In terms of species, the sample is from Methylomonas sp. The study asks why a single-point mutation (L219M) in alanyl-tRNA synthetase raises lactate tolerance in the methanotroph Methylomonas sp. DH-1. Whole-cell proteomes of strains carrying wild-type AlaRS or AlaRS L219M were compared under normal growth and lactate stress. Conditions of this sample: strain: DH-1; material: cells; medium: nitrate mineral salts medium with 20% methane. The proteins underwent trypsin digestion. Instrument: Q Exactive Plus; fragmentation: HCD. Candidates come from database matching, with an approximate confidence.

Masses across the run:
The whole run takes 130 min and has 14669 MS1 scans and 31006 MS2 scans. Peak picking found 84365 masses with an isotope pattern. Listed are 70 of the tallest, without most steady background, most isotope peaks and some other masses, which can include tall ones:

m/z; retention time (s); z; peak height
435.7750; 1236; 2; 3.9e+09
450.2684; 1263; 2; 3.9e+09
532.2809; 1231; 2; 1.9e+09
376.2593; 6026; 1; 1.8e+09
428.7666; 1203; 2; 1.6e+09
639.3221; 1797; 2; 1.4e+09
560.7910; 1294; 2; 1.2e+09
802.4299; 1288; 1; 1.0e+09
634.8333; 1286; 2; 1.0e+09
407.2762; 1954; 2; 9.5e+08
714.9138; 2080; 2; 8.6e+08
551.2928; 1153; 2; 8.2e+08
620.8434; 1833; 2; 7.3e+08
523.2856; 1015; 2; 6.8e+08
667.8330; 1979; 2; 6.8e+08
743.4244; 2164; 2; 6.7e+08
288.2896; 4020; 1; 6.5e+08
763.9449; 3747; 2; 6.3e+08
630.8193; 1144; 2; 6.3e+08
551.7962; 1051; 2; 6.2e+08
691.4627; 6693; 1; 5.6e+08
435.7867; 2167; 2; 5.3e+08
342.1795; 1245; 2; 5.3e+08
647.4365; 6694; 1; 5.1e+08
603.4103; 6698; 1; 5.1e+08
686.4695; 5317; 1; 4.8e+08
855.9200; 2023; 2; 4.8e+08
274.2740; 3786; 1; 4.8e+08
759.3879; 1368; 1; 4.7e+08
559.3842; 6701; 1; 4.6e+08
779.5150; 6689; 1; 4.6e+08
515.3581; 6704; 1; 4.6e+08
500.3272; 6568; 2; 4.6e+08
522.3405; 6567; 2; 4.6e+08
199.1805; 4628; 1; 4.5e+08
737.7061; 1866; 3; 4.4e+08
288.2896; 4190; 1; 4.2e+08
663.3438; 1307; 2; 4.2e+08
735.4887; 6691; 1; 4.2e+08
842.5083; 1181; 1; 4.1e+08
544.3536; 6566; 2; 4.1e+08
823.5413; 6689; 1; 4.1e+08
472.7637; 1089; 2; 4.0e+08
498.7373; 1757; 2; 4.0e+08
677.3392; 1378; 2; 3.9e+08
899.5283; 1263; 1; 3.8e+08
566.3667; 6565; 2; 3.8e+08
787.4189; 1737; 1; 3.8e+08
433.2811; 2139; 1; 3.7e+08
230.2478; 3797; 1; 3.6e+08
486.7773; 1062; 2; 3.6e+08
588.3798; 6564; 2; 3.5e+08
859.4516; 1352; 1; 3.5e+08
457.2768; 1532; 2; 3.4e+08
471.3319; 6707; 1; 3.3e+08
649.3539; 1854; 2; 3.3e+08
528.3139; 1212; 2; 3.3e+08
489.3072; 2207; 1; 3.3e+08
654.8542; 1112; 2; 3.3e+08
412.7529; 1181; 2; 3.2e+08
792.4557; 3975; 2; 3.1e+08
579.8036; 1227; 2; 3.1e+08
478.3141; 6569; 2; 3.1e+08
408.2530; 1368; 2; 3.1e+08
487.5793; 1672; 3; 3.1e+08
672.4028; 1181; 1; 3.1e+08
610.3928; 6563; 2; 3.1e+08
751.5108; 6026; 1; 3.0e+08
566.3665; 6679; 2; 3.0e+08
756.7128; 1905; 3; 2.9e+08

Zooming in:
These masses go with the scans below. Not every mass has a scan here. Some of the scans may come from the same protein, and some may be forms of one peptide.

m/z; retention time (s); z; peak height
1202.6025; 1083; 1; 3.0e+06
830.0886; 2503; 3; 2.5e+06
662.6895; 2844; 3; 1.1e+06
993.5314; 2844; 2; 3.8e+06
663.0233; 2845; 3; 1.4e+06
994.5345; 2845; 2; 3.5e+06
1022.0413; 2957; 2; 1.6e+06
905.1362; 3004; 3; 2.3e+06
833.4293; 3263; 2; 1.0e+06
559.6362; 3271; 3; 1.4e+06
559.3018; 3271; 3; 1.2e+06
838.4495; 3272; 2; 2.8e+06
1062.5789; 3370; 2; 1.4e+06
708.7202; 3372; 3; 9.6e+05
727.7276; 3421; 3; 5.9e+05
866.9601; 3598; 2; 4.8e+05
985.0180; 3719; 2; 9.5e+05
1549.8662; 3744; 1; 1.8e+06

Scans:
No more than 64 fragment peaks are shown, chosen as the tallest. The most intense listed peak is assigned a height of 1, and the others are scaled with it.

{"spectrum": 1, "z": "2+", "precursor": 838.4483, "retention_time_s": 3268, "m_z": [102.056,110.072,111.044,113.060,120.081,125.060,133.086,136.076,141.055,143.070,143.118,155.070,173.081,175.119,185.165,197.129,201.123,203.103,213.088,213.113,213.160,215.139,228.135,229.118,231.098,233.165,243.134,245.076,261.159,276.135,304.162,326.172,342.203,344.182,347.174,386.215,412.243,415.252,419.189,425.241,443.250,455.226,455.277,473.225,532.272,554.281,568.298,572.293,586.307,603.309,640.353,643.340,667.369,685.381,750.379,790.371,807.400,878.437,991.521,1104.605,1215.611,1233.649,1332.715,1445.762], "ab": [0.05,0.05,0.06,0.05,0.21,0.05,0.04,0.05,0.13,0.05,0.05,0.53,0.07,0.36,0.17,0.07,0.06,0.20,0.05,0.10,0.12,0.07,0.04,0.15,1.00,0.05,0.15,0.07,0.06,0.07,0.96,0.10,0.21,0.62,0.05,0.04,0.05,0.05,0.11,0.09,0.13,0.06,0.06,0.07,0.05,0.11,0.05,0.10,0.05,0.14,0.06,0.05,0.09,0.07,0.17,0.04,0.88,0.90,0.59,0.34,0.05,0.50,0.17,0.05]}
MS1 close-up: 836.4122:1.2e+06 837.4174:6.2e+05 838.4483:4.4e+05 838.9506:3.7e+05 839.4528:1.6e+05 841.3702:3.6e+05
Peak assignments:
  175.119 y1 +R
  304.162 y2 +E
  419.189 y3 +D
  532.272 y4 +I
  603.309 y5 +A
  750.379 y6 +F
  807.400 y7 +G
  878.437 y8 +A
  991.521 y9 +L
  1104.605 y10 +L
  1233.649 y11 +E
  1332.715 y12 +V
  231.098 b2 +TE
  344.182 b3 +L
  443.250 b4 +V
  572.293 b5 +E
  685.381 b6 +L
  790.371 y7-NH3
  213.088 b2-H2O
  326.172 b3-H2O
  425.241 b4-H2O
  554.281 b5-H2O
  667.369 b6-H2O
  203.103 a2
  185.165 internal LV-CO
  201.123 internal VE-CO
  213.160 internal LV
  215.139 internal EL-CO
  229.118 internal VE
  243.134 internal EL
  245.076 internal DE
  276.135 internal AGF
  342.203 internal ELV
  347.174 internal AGFA
  102.056 Imm-E
  120.081 Imm-F
Sequence: TELVELLAGFAIDER
Match probability: 0.99
From: ATP phosphoribosyltransferase regulatory subunit (hisZ, A0A177N410, Methylomonas koyamae)

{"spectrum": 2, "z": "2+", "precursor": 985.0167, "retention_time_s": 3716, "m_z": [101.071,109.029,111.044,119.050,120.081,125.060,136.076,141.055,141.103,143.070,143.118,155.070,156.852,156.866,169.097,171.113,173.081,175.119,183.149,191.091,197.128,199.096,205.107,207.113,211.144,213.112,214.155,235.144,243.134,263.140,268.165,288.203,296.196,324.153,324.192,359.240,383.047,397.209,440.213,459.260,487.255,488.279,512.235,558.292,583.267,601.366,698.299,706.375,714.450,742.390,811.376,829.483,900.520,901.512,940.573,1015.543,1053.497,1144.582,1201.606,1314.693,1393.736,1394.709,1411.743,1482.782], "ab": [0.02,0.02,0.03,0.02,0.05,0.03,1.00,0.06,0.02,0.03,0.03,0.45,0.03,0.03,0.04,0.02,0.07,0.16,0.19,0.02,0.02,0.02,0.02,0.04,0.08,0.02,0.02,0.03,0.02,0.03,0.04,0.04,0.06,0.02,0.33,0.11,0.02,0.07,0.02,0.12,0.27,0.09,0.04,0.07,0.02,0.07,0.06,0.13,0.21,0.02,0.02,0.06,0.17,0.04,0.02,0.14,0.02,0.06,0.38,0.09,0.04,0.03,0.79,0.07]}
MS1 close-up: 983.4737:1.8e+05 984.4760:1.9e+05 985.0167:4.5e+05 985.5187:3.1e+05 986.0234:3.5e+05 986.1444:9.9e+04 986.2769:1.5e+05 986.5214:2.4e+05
Peak assignments:
  175.119 y1 +R
  288.203 y2 +I
  359.240 y3 +A
  488.279 y4 +E
  601.366 y5 +L
  714.450 y6 +L
  829.483 y7 +D
  900.520 y8 +A
  1015.543 y9 +D
  1144.582 y10 +E
  1201.606 y11 +G
  1314.693 y12 +L
  1411.743 y13 +P
  706.375 y13(2+)
  1482.782 y14 +A
  324.192 b3 +(pyro)-QIV
  487.255 b4 +Y
  558.292 b5 +A
  1393.736 y13-H2O
  1394.709 y13-NH3
  207.113 b2-H2O
  197.128 a2
  296.196 a3
  459.260 a4
  141.103 internal AP-CO
  143.118 internal LG-CO
  169.097 internal AP
  171.113 internal LG
  183.149 internal PL-CO
  211.144 internal PL
  235.144 internal VY-CO
  243.134 internal LE
  263.140 internal VY
  268.165 internal PLG
  397.209 internal PLGE
  512.235 internal PLGED
  101.071 Imm-Q
  136.076 Imm-Y
Sequence: (pyro)-QIVYAPLGEDADLLEAIR
Match probability: 0.99
From: ATP phosphoribosyltransferase regulatory subunit (hisZ, A0A177N410, Methylomonas koyamae)

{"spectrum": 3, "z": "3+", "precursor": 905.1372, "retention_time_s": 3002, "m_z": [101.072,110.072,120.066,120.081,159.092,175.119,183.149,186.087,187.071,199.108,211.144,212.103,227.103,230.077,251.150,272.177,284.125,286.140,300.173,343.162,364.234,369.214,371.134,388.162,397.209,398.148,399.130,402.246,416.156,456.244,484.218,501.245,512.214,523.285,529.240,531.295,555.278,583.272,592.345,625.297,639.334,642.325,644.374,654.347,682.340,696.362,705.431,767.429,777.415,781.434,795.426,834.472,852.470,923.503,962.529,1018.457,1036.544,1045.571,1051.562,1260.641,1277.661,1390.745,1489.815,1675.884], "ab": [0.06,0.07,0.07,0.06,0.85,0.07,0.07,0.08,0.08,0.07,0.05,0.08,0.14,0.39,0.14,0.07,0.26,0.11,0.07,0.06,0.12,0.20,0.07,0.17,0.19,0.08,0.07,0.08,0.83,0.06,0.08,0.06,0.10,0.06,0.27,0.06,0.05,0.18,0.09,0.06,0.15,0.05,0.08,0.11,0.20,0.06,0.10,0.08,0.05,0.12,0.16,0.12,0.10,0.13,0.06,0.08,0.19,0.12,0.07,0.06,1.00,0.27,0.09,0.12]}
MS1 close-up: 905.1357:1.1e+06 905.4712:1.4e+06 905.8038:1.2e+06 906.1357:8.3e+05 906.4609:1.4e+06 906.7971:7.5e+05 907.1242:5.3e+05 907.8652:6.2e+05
Peak assignments:
  175.119 y1 +R
  402.246 y3 +NL
  644.374 y5 +LE
  781.434 y6 +H
  852.470 y7 +A
  923.503 y8 +A
  1051.562 y9 +Q
  1277.661 y11 +PE
  639.334 y11(2+)
  1390.745 y12 +L
  1489.815 y13 +V
  1675.884 y15 +GE
  1036.544 y19(2+)
  230.077 b2 +DN
  416.156 b3 +W
  529.240 b4 +L
  642.325 b5 +L
  1260.641 y11-NH3
  398.148 b3-H2O
  399.130 b3-NH3
  512.214 b4-NH3
  625.297 b5-NH3
  388.162 a3
  501.245 a4
  183.149 internal LP-CO
  187.071 internal EG
  199.108 internal PE-CO
  211.144 internal LP
  227.103 internal PE
  251.150 internal HL
  272.177 internal WL-CO
  284.125 internal PEG
  286.140 internal GEV
  300.173 internal WL
  397.209 internal LPEG
  583.272 internal PEGIGE
  101.072 Imm-Q
  110.072 Imm-H
  159.092 Imm-W
Sequence: DNWLLPEGIGEVLPEQAAHLENLR
Match probability: 0.99
From: ATP phosphoribosyltransferase regulatory subunit (hisZ, A0A177N410, Methylomonas koyamae)

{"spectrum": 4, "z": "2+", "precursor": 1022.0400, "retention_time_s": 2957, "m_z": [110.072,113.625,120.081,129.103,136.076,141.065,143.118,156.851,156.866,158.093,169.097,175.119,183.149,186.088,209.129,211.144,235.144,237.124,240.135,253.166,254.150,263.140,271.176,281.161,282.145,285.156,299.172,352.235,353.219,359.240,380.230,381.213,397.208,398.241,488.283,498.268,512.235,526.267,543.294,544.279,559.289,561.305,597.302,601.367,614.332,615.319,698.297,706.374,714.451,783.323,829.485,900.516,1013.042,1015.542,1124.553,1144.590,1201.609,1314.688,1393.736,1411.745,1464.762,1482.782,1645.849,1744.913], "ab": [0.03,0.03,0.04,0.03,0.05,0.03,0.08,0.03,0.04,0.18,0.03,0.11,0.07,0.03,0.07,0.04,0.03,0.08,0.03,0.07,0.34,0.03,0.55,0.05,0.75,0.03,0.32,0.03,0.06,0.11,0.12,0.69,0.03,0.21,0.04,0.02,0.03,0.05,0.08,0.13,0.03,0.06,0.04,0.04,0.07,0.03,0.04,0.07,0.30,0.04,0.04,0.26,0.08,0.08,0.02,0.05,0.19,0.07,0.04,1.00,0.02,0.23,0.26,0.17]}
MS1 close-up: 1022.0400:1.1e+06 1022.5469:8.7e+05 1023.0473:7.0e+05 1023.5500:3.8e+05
Peak assignments: no ion series assigned
Sequence: no reliable match

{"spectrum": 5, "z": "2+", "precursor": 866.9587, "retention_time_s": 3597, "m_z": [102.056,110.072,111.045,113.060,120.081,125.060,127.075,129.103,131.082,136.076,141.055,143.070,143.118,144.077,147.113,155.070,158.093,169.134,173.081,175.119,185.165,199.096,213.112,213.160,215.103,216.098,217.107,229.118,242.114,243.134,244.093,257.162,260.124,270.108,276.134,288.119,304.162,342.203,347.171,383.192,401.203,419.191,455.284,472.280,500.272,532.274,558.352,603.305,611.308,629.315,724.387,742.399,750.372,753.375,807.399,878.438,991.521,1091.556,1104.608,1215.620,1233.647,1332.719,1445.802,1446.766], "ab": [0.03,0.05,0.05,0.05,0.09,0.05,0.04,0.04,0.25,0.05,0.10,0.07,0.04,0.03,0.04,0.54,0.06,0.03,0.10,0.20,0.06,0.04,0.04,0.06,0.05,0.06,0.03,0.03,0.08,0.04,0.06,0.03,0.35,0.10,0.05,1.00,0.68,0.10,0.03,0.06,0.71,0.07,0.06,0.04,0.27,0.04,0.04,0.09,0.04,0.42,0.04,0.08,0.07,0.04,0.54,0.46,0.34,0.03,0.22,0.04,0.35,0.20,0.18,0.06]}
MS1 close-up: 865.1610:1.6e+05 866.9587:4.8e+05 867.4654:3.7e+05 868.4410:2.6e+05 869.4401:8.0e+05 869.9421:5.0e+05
Against scan 1, the neutral mass is about 57.02 Da heavier. The peaks in common include scan 1's y5, y6, y7, y8, y9, y10, y11 and y12. Shifted by that mass: that scan's b2 to 288.119, b3 to 401.203, b4 to 500.272, b5 to 629.315, b6 to 742.399.
Peak assignments:
  175.119 y1 +R
  304.162 y2 +E
  419.191 y3 +D
  532.274 y4 +I
  603.305 y5 +A
  750.372 y6 +F
  807.399 y7 +G
  878.438 y8 +A
  991.521 y9 +L
  1104.608 y10 +L
  1233.647 y11 +E
  1332.719 y12 +V
  1445.802 y13 +L
  288.119 b2 +(cam)-TE
  401.203 b3 +L
  500.272 b4 +V
  629.315 b5 +E
  742.399 b6 +L
  158.093 y1-NH3
  270.108 b2-H2O
  383.192 b3-H2O
  611.308 b5-H2O
  724.387 b6-H2O
  131.082 a1
  260.124 a2
  472.280 a4
  185.165 internal LV-CO
  213.160 internal LV
  229.118 internal VE
  243.134 internal EL
  276.134 internal AGF
  342.203 internal ELV
  347.171 internal AGFA
  455.284 internal LVEL
  102.056 Imm-E
  120.081 Imm-F
Sequence: (cam)-TELVELLAGFAIDER
Match probability: 0.60
Competing matches: TE(cam)LVELLAGFAIDER (prob. 0.15); none of these (prob. 0.25)
The site of the modification is ambiguous.
From: ATP phosphoribosyltransferase regulatory subunit (hisZ, A0A177N410, Methylomonas koyamae), if the peptide is right

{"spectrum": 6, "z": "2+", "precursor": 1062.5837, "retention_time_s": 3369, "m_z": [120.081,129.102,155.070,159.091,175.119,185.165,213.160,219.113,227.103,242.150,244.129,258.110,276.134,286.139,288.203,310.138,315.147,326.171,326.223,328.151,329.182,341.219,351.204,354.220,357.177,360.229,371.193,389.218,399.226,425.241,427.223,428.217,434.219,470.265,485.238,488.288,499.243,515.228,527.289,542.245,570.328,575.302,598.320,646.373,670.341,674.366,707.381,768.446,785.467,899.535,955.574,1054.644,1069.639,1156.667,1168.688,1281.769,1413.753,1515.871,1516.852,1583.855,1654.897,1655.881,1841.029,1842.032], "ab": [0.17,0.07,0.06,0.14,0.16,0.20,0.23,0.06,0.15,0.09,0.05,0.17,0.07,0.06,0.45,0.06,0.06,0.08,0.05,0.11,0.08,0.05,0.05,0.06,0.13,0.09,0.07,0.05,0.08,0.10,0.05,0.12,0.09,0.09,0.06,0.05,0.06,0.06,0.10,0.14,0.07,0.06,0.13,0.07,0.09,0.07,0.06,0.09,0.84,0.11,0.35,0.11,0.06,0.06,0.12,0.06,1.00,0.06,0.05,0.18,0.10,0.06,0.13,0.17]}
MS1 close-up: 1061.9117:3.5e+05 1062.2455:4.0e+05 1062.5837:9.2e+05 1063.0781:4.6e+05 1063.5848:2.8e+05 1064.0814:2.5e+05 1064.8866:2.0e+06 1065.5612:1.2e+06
Peak assignments:
  175.119 y1 +R
  288.203 y2 +L
  899.535 y9
  1069.639 y11 +GI
  1156.667 y12 +S
  1413.753 y14 +PC(cam)
  707.381 y14(2+)
  1583.855 y16 +GL
  1654.897 y17 +A
  258.110 b3 +ADA
  357.177 b4 +V
  470.265 b5 +L
  598.320 b7 +AG
  570.328 y5-NH3
  329.182 a4
  242.150 internal LAG
  286.139 internal DAV
  341.219 internal VLAG
  371.193 internal ALAD
  399.226 internal DAVL
  515.228 internal PC(cam)SGI
Sequence: ADAVLAGLPC(cam)SGIIGAALADLR
Match probability: 0.90
From: ATP phosphoribosyltransferase regulatory subunit (hisZ, A0A177N410, Methylomonas koyamae)

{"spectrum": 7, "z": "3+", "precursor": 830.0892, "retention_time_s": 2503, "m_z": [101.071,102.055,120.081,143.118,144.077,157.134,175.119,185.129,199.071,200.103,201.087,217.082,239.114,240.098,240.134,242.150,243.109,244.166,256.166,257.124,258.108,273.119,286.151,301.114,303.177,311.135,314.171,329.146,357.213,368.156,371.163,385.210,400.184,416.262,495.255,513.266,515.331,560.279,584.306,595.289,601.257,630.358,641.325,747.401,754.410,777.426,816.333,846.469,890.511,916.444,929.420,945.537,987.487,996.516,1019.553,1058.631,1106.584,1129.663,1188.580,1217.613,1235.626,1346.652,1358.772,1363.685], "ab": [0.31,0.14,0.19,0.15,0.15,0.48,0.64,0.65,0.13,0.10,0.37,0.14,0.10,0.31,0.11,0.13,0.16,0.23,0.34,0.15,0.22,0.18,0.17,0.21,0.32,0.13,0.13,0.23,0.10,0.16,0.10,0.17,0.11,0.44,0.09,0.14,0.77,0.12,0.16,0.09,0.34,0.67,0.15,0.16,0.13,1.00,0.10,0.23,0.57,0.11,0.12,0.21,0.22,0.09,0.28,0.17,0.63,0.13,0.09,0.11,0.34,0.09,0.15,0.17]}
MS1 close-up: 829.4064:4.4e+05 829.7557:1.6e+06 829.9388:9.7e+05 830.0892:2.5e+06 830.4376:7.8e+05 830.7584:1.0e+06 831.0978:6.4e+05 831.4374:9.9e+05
Peak assignments:
  175.119 y1 +R
  303.177 y2 +Q
  416.262 y3 +L
  515.331 y4 +V
  630.358 y5 +D
  777.426 y6 +F
  890.511 y7 +L
  1019.553 y8 +E
  1106.584 y9 +S
  1235.626 y10 +E
  1363.685 y11 +Q
  185.129 b2 +AL
  256.166 b3 +A
  385.210 b4 +E
  513.266 b5 +Q
  584.306 b6 +A
  641.325 b7 +G
  754.410 b8 +L
  996.516 b10 +NQ
  286.151 y2-NH3
  1217.613 y10-H2O
  1346.652 y11-NH3
  495.255 b5-H2O
  157.134 a2
  357.213 a4
  199.071 internal ES-H2O
  200.103 internal QA
  201.087 internal AE
  217.082 internal ES
  240.098 internal EQ-H2O
  242.150 internal LQ
  243.109 internal NQ
  257.124 internal QQ
  258.108 internal EQ
  311.135 internal AEQ-H2O
  314.171 internal LAE
  329.146 internal AEQ
  400.184 internal AEQA
  101.071 Imm-Q
  102.055 Imm-E
  120.081 Imm-F
Sequence: ALAEQAGLNQQQESELFDVLQR selected as M+1
Match probability: 0.99
From: ATP phosphoribosyltransferase regulatory subunit (hisZ, A0A177N410, Methylomonas koyamae)

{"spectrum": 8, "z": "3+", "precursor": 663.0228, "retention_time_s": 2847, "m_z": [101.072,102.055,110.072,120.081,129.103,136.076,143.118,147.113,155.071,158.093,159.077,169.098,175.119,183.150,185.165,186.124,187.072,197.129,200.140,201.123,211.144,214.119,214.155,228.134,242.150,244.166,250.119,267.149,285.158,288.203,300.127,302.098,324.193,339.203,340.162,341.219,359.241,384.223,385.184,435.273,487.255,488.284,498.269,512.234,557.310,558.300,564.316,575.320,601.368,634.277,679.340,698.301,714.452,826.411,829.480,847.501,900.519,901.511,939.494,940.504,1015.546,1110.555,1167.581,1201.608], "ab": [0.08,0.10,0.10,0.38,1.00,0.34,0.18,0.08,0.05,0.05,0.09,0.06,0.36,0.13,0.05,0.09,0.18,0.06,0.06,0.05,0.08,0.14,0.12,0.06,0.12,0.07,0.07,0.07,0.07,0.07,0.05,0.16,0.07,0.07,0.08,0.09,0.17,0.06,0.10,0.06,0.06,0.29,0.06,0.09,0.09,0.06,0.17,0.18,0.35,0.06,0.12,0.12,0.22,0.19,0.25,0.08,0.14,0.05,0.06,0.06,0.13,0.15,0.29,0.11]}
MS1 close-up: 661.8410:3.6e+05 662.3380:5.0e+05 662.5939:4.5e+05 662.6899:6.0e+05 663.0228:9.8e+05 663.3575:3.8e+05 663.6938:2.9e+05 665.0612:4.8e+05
Peak assignments:
  175.119 y1 +R
  288.203 y2 +I
  359.241 y3 +A
  488.284 y4 +E
  601.368 y5 +L
  714.452 y6 +L
  829.480 y7 +D
  900.519 y8 +A
  1015.546 y9 +D
  1201.608 y11 +GE
  242.150 b2 +QI
  341.219 b3 +V
  575.320 b5 +YA
  158.093 y1-NH3
  324.193 b3-NH3
  487.255 b4-NH3
  557.310 b5-H2O
  101.072 a1
  214.155 a2
  302.098 internal GED
  339.203 internal APLG
  512.234 internal PLGED
  102.055 Imm-E
  136.076 Imm-Y
Sequence: QIVYAPLGEDADLLEAIR selected as M+1
Match probability: 0.99
From: ATP phosphoribosyltransferase regulatory subunit (hisZ, A0A177N410, Methylomonas koyamae)

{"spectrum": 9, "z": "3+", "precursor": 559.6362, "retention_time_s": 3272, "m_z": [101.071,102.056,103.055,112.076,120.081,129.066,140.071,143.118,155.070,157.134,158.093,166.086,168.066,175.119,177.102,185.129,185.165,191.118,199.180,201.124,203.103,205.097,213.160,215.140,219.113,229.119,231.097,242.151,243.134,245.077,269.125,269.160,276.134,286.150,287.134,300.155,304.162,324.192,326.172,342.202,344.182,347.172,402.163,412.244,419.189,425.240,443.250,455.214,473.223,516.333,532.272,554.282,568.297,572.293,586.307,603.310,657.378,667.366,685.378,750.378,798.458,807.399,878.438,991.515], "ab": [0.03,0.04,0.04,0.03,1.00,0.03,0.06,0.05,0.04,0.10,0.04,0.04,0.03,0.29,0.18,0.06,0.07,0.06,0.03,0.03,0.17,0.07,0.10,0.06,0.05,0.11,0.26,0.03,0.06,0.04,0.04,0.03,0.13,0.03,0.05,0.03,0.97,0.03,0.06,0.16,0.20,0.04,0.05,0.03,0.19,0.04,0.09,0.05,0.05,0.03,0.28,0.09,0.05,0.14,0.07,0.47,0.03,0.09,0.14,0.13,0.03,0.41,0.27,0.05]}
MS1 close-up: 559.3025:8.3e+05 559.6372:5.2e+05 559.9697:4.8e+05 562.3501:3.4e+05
Peak assignments:
  175.119 y1 +R
  304.162 y2 +E
  419.189 y3 +D
  532.272 y4 +I
  603.310 y5 +A
  750.378 y6 +F
  807.399 y7 +G
  878.438 y8 +A
  991.515 y9 +L
  231.097 b2 +TE
  344.182 b3 +L
  443.250 b4 +V
  572.293 b5 +E
  685.378 b6 +L
  798.458 b7 +L
  158.093 y1-NH3
  286.150 y2-H2O
  287.134 y2-NH3
  402.163 y3-NH3
  326.172 b3-H2O
  425.240 b4-H2O
  554.282 b5-H2O
  667.366 b6-H2O
  203.103 a2
  657.378 a6
  101.071 internal AG-CO
  129.066 internal AG
  157.134 internal LA-CO
  177.102 internal GF-CO
  185.129 internal LA
  185.165 internal LV-CO
  191.118 internal FA-CO
  201.124 internal VE-CO
  205.097 internal GF
  213.160 internal LV
  215.140 internal EL-CO
  219.113 internal FA
  229.119 internal VE
  242.151 internal LAG
  243.134 internal EL
  245.077 internal DE
  276.134 internal AGF
  300.155 internal AID
  324.192 internal ELV-H2O
  342.202 internal ELV
  347.172 internal AGFA
  102.056 Imm-E
  120.081 Imm-F
Sequence: TELVELLAGFAIDER selected as M+1
Match probability: 0.99
From: ATP phosphoribosyltransferase regulatory subunit (hisZ, A0A177N410, Methylomonas koyamae)

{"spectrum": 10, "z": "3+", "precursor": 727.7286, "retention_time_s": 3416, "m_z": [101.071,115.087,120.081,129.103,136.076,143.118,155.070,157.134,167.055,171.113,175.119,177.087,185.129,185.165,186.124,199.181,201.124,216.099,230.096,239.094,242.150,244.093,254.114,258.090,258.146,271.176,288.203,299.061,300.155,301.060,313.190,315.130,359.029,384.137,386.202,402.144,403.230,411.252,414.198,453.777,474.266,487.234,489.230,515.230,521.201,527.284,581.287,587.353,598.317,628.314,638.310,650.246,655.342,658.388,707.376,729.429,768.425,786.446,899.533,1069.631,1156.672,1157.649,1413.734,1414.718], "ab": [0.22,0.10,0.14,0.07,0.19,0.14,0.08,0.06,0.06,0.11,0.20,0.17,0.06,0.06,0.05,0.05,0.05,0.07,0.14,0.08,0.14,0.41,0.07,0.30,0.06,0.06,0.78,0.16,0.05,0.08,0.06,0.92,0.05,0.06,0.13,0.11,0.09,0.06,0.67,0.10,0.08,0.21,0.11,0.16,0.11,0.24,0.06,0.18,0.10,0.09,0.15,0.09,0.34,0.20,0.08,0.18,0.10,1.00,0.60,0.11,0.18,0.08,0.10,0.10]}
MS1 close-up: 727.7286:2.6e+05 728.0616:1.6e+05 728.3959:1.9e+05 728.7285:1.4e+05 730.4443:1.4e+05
Compared with scan 6, this peptide measures about 57.01 Da heavier. Recurring here: scan 6's y1, y2, y9, y11, y12 and y14(2+). Moved by the same mass: scan 6's b3 to 315.130, b4 to 414.198, b5 to 527.284, b7 to 655.342.
Peak assignments:
  175.119 y1 +R
  288.203 y2 +L
  403.230 y3 +D
  474.266 y4 +A
  587.353 y5 +L
  658.388 y6 +A
  729.429 y7 +A
  786.446 y8 +G
  899.533 y9 +I
  1069.631 y11 +GI
  1156.672 y12 +S
  707.376 y14(2+) +PC(cam)
  244.093 b2 +(cam)-AD
  315.130 b3 +A
  414.198 b4 +V
  527.284 b5 +L
  598.317 b6 +A
  655.342 b7 +G
  768.425 b8 +L
  271.176 y2-NH3
  386.202 y3-NH3
  101.071 a1
  216.099 a2
  143.118 internal AV-CO
  157.134 internal LA-CO
  171.113 internal AV
  185.129 internal LA
  230.096 internal PC(cam)-CO
  242.150 internal LAG
  258.090 internal PC(cam)
  258.146 internal SGI
  300.155 internal LAD
  313.190 internal IGAA
  402.144 internal PC(cam)SG
  515.230 internal PC(cam)SGI
  628.314 internal PC(cam)SGII
Sequence: (cam)-ADAVLAGLPC(cam)SGIIGAALADLR
Match probability: 0.75
Competing matches: none of these (prob. 0.25)
From: ATP phosphoribosyltransferase regulatory subunit (hisZ, A0A177N410, Methylomonas koyamae), if the peptide is right

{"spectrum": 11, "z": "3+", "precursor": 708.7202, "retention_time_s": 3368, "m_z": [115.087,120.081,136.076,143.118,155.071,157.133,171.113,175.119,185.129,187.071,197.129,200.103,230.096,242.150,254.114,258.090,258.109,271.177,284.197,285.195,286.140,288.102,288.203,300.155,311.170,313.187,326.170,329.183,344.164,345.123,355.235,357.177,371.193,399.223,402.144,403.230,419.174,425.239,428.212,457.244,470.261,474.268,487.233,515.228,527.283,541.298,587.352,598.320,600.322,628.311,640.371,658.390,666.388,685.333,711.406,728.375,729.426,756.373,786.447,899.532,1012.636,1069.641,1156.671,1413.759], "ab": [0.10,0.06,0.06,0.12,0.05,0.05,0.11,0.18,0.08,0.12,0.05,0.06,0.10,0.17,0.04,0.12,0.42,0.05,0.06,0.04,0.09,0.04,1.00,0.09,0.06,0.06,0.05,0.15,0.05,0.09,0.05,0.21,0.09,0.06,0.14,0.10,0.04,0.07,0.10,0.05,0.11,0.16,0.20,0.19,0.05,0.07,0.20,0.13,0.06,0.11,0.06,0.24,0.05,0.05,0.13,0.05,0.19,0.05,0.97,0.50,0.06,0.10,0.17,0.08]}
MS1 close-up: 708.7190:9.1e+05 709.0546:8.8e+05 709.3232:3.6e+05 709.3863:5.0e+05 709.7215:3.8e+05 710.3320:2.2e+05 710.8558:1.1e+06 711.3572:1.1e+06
The same neutral mass as scan 6, at another charge and at about the same time. The peaks in common include scan 6's b5, b7, y1, y2, y9, y11, y12 and y14.
Peak assignments:
  175.119 y1 +R
  288.203 y2 +L
  403.230 y3 +D
  474.268 y4 +A
  587.352 y5 +L
  658.390 y6 +A
  729.426 y7 +A
  786.447 y8 +G
  899.532 y9 +I
  1069.641 y11 +GI
  1156.671 y12 +S
  1413.759 y14 +PC(cam)
  187.071 b2 +AD
  258.109 b3 +A
  357.177 b4 +V
  470.261 b5 +L
  541.298 b6 +A
  598.320 b7 +G
  711.406 b8 +L
  271.177 y2-NH3
  457.244 y4-NH3
  329.183 a4
  143.118 internal AV-CO
  157.133 internal LA-CO
  171.113 internal AV
  185.129 internal LA
  200.103 internal GAA
  230.096 internal PC(cam)-CO
  242.150 internal LAG
  258.090 internal PC(cam)
  284.197 internal AVL
  286.140 internal DAV
  300.155 internal LAD
  313.187 internal IGAA
  345.123 internal PC(cam)S
  355.235 internal AVLA
  371.193 internal ALAD
  399.223 internal DAVL
  402.144 internal PC(cam)SG
  515.228 internal PC(cam)SGI
  628.311 internal PC(cam)SGII
Sequence: ADAVLAGLPC(cam)SGIIGAALADLR
Match probability: 0.99
From: ATP phosphoribosyltransferase regulatory subunit (hisZ, A0A177N410, Methylomonas koyamae)

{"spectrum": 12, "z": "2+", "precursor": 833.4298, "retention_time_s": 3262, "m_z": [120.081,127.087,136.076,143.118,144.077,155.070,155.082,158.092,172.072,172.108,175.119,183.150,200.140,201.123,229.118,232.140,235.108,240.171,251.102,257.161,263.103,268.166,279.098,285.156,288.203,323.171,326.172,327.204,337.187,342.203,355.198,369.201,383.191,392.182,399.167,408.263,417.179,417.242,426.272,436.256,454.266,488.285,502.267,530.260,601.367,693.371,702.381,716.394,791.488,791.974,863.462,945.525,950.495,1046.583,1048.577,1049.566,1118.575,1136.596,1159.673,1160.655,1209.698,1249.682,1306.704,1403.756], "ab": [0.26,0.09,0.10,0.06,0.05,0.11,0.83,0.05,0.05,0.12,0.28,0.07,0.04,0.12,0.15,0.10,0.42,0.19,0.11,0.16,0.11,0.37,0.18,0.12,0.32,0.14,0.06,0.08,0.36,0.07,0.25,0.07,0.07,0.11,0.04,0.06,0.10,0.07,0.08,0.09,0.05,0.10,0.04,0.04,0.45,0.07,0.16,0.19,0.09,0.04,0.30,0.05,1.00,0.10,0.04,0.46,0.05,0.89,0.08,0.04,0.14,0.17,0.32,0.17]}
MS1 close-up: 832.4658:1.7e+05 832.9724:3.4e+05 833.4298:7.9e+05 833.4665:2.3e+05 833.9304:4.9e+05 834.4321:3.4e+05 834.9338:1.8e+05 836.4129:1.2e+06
Peak assignments:
  175.119 y1 +R
  288.203 y2 +L
  417.242 y3 +E
  488.285 y4 +A
  601.367 y5 +L
  716.394 y6 +D
  863.462 y7 +F
  950.495 y8 +S
  1049.566 y9 +V
  1136.596 y10 +S
  1249.682 y11 +L
  1306.704 y12 +G
  1403.756 y13 +P
  702.381 y13(2+)
  263.103 b2 +DF
  417.179 b4 +PG
  530.260 b5 +L
  158.092 y1-NH3
  693.371 y13-H2O(2+)
  399.167 b4-H2O
  235.108 a2
  502.267 a5
  127.087 internal PG-CO
  155.082 internal PG
  201.123 internal LS
  229.118 internal DL
  268.166 internal PGL
  355.198 internal PGLS
  454.266 internal PGLSV
  120.081 Imm-F
Sequence: DFPGLSVSFDLAELR
Match probability: 0.99
From: ATP phosphoribosyltransferase regulatory subunit (hisZ, A0A177N410, Methylomonas koyamae)

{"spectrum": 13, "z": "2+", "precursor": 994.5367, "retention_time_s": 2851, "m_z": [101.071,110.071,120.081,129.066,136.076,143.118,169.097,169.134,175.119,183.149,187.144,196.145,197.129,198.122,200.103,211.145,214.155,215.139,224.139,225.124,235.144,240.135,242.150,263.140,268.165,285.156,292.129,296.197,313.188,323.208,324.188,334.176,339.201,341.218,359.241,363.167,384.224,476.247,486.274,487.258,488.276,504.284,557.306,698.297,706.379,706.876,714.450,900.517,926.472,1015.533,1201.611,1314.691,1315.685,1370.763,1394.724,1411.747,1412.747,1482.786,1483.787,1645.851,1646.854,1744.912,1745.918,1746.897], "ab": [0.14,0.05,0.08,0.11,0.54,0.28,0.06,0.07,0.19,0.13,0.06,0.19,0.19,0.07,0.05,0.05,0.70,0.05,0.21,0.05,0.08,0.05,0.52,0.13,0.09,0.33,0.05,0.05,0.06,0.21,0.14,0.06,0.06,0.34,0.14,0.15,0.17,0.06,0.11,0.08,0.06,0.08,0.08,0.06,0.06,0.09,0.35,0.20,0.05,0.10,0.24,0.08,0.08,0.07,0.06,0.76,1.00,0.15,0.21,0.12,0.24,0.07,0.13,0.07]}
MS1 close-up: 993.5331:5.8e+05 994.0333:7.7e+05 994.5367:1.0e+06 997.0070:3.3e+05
Peak assignments:
  175.119 y1 +R
  359.241 y3 +AI
  714.450 y6 +LLE
  900.517 y8 +AD
  1015.533 y9 +D
  1201.611 y11 +GE
  1314.691 y12 +L
  1411.747 y13 +P
  706.379 y13(2+)
  1482.786 y14 +A
  1645.851 y15 +Y
  1744.912 y16 +V
  242.150 b2 +QI
  341.218 b3 +V
  504.284 b4 +Y
  1394.724 y13-NH3
  224.139 b2-H2O
  225.124 b2-NH3
  323.208 b3-H2O
  324.188 b3-NH3
  486.274 b4-H2O
  487.258 b4-NH3
  557.306 b5-H2O
  101.071 a1
  214.155 a2
  169.097 internal AP
  183.149 internal PL-CO
  211.145 internal PL
  235.144 internal VY-CO
  263.140 internal VY
  268.165 internal PLG
  334.176 internal VYA
  339.201 internal APLG
  136.076 Imm-Y
  706.876 y13(2+) 13C
  1315.685 y12 13C
  1412.747 y13 13C
  1483.787 y14 13C
  1646.854 y15 13C
  1745.918 y16 13C
Sequence: QIVYAPLGEDADLLEAIR selected as M+2
Match probability: 0.99
From: ATP phosphoribosyltransferase regulatory subunit (hisZ, A0A177N410, Methylomonas koyamae)

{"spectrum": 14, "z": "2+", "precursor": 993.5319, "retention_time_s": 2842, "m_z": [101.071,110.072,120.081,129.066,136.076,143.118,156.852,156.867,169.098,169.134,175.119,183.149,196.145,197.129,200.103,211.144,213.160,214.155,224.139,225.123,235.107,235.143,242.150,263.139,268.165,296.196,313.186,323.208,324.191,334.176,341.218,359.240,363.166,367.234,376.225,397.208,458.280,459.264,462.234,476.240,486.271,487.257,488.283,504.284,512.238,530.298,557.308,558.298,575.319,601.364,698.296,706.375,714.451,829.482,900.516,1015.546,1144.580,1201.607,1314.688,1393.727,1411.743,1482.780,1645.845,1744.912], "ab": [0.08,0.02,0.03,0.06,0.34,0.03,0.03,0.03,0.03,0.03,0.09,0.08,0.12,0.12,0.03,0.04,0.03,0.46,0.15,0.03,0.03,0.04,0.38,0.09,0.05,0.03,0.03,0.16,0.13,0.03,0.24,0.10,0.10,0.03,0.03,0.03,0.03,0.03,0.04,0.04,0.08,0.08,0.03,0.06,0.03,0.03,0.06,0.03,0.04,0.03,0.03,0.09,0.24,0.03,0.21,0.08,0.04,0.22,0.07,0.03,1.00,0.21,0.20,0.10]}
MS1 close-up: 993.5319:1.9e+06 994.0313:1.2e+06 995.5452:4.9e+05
Compared with scan 2, the neutral mass is about 17.03 Da heavier. Recurring here: that scan's y8, y9, y10, y11, y12, y13, y13(2+) and y14. Moved by the same mass: scan 2's b3 to 341.218, b4 to 504.284, b5 to 575.319.
Peak assignments:
  175.119 y1 +R
  359.240 y3 +AI
  488.283 y4 +E
  601.364 y5 +L
  714.451 y6 +L
  829.482 y7 +D
  900.516 y8 +A
  1015.546 y9 +D
  1144.580 y10 +E
  1201.607 y11 +G
  1314.688 y12 +L
  1411.743 y13 +P
  706.375 y13(2+)
  1482.780 y14 +A
  1645.845 y15 +Y
  1744.912 y16 +V
  242.150 b2 +QI
  341.218 b3 +V
  504.284 b4 +Y
  575.319 b5 +A
  1393.727 y13-H2O
  224.139 b2-H2O
  225.123 b2-NH3
  323.208 b3-H2O
  324.191 b3-NH3
  486.271 b4-H2O
  487.257 b4-NH3
  557.308 b5-H2O
  558.298 b5-NH3
  101.071 a1
  214.155 a2
  169.098 internal AP
  183.149 internal PL-CO
  211.144 internal PL
  213.160 internal IV
  235.107 internal YA
  235.143 internal VY-CO
  263.139 internal VY
  268.165 internal PLG
  334.176 internal VYA
  376.225 internal IVY
  397.208 internal PLGE
  512.238 internal PLGED
  136.076 Imm-Y
Sequence: QIVYAPLGEDADLLEAIR
Match probability: 0.99
From: ATP phosphoribosyltransferase regulatory subunit (hisZ, A0A177N410, Methylomonas koyamae)

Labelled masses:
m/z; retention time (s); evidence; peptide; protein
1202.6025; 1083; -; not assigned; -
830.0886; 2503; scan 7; ALAEQAGLNQQQESELFDVLQR selected as M+1; hisZ
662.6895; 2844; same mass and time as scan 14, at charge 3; QIVYAPLGEDADLLEAIR; hisZ
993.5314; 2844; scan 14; QIVYAPLGEDADLLEAIR; hisZ
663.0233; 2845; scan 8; QIVYAPLGEDADLLEAIR selected as M+1; hisZ
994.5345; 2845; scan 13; QIVYAPLGEDADLLEAIR selected as M+2; hisZ
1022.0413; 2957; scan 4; not assigned; -
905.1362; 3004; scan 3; DNWLLPEGIGEVLPEQAAHLENLR; hisZ
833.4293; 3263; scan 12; DFPGLSVSFDLAELR; hisZ
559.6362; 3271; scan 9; TELVELLAGFAIDER selected as M+1; hisZ
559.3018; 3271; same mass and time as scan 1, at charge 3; TELVELLAGFAIDER; hisZ
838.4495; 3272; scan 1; TELVELLAGFAIDER; hisZ
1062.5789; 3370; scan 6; ADAVLAGLPC(cam)SGIIGAALADLR; hisZ
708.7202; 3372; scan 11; ADAVLAGLPC(cam)SGIIGAALADLR; hisZ
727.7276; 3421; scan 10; (cam)-ADAVLAGLPC(cam)SGIIGAALADLR (uncertain); hisZ, if the peptide is right
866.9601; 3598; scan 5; (cam)-TELVELLAGFAIDER (uncertain); hisZ, if the peptide is right
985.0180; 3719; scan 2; (pyro)-QIVYAPLGEDADLLEAIR; hisZ
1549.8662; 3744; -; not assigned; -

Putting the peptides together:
- Scans 1, 2, 3, 6, 7, 8, 9, 11, 12, 13 and 14: 6 peptides of ATP phosphoribosyltransferase regulatory subunit (hisZ, A0A177N410, Methylomonas koyamae). These scans cover residues 5-28, 171-192, 196-210, 231-252, 261-275 and 337-354 of its 396 residues. Scans 5 and 10 may belong here too.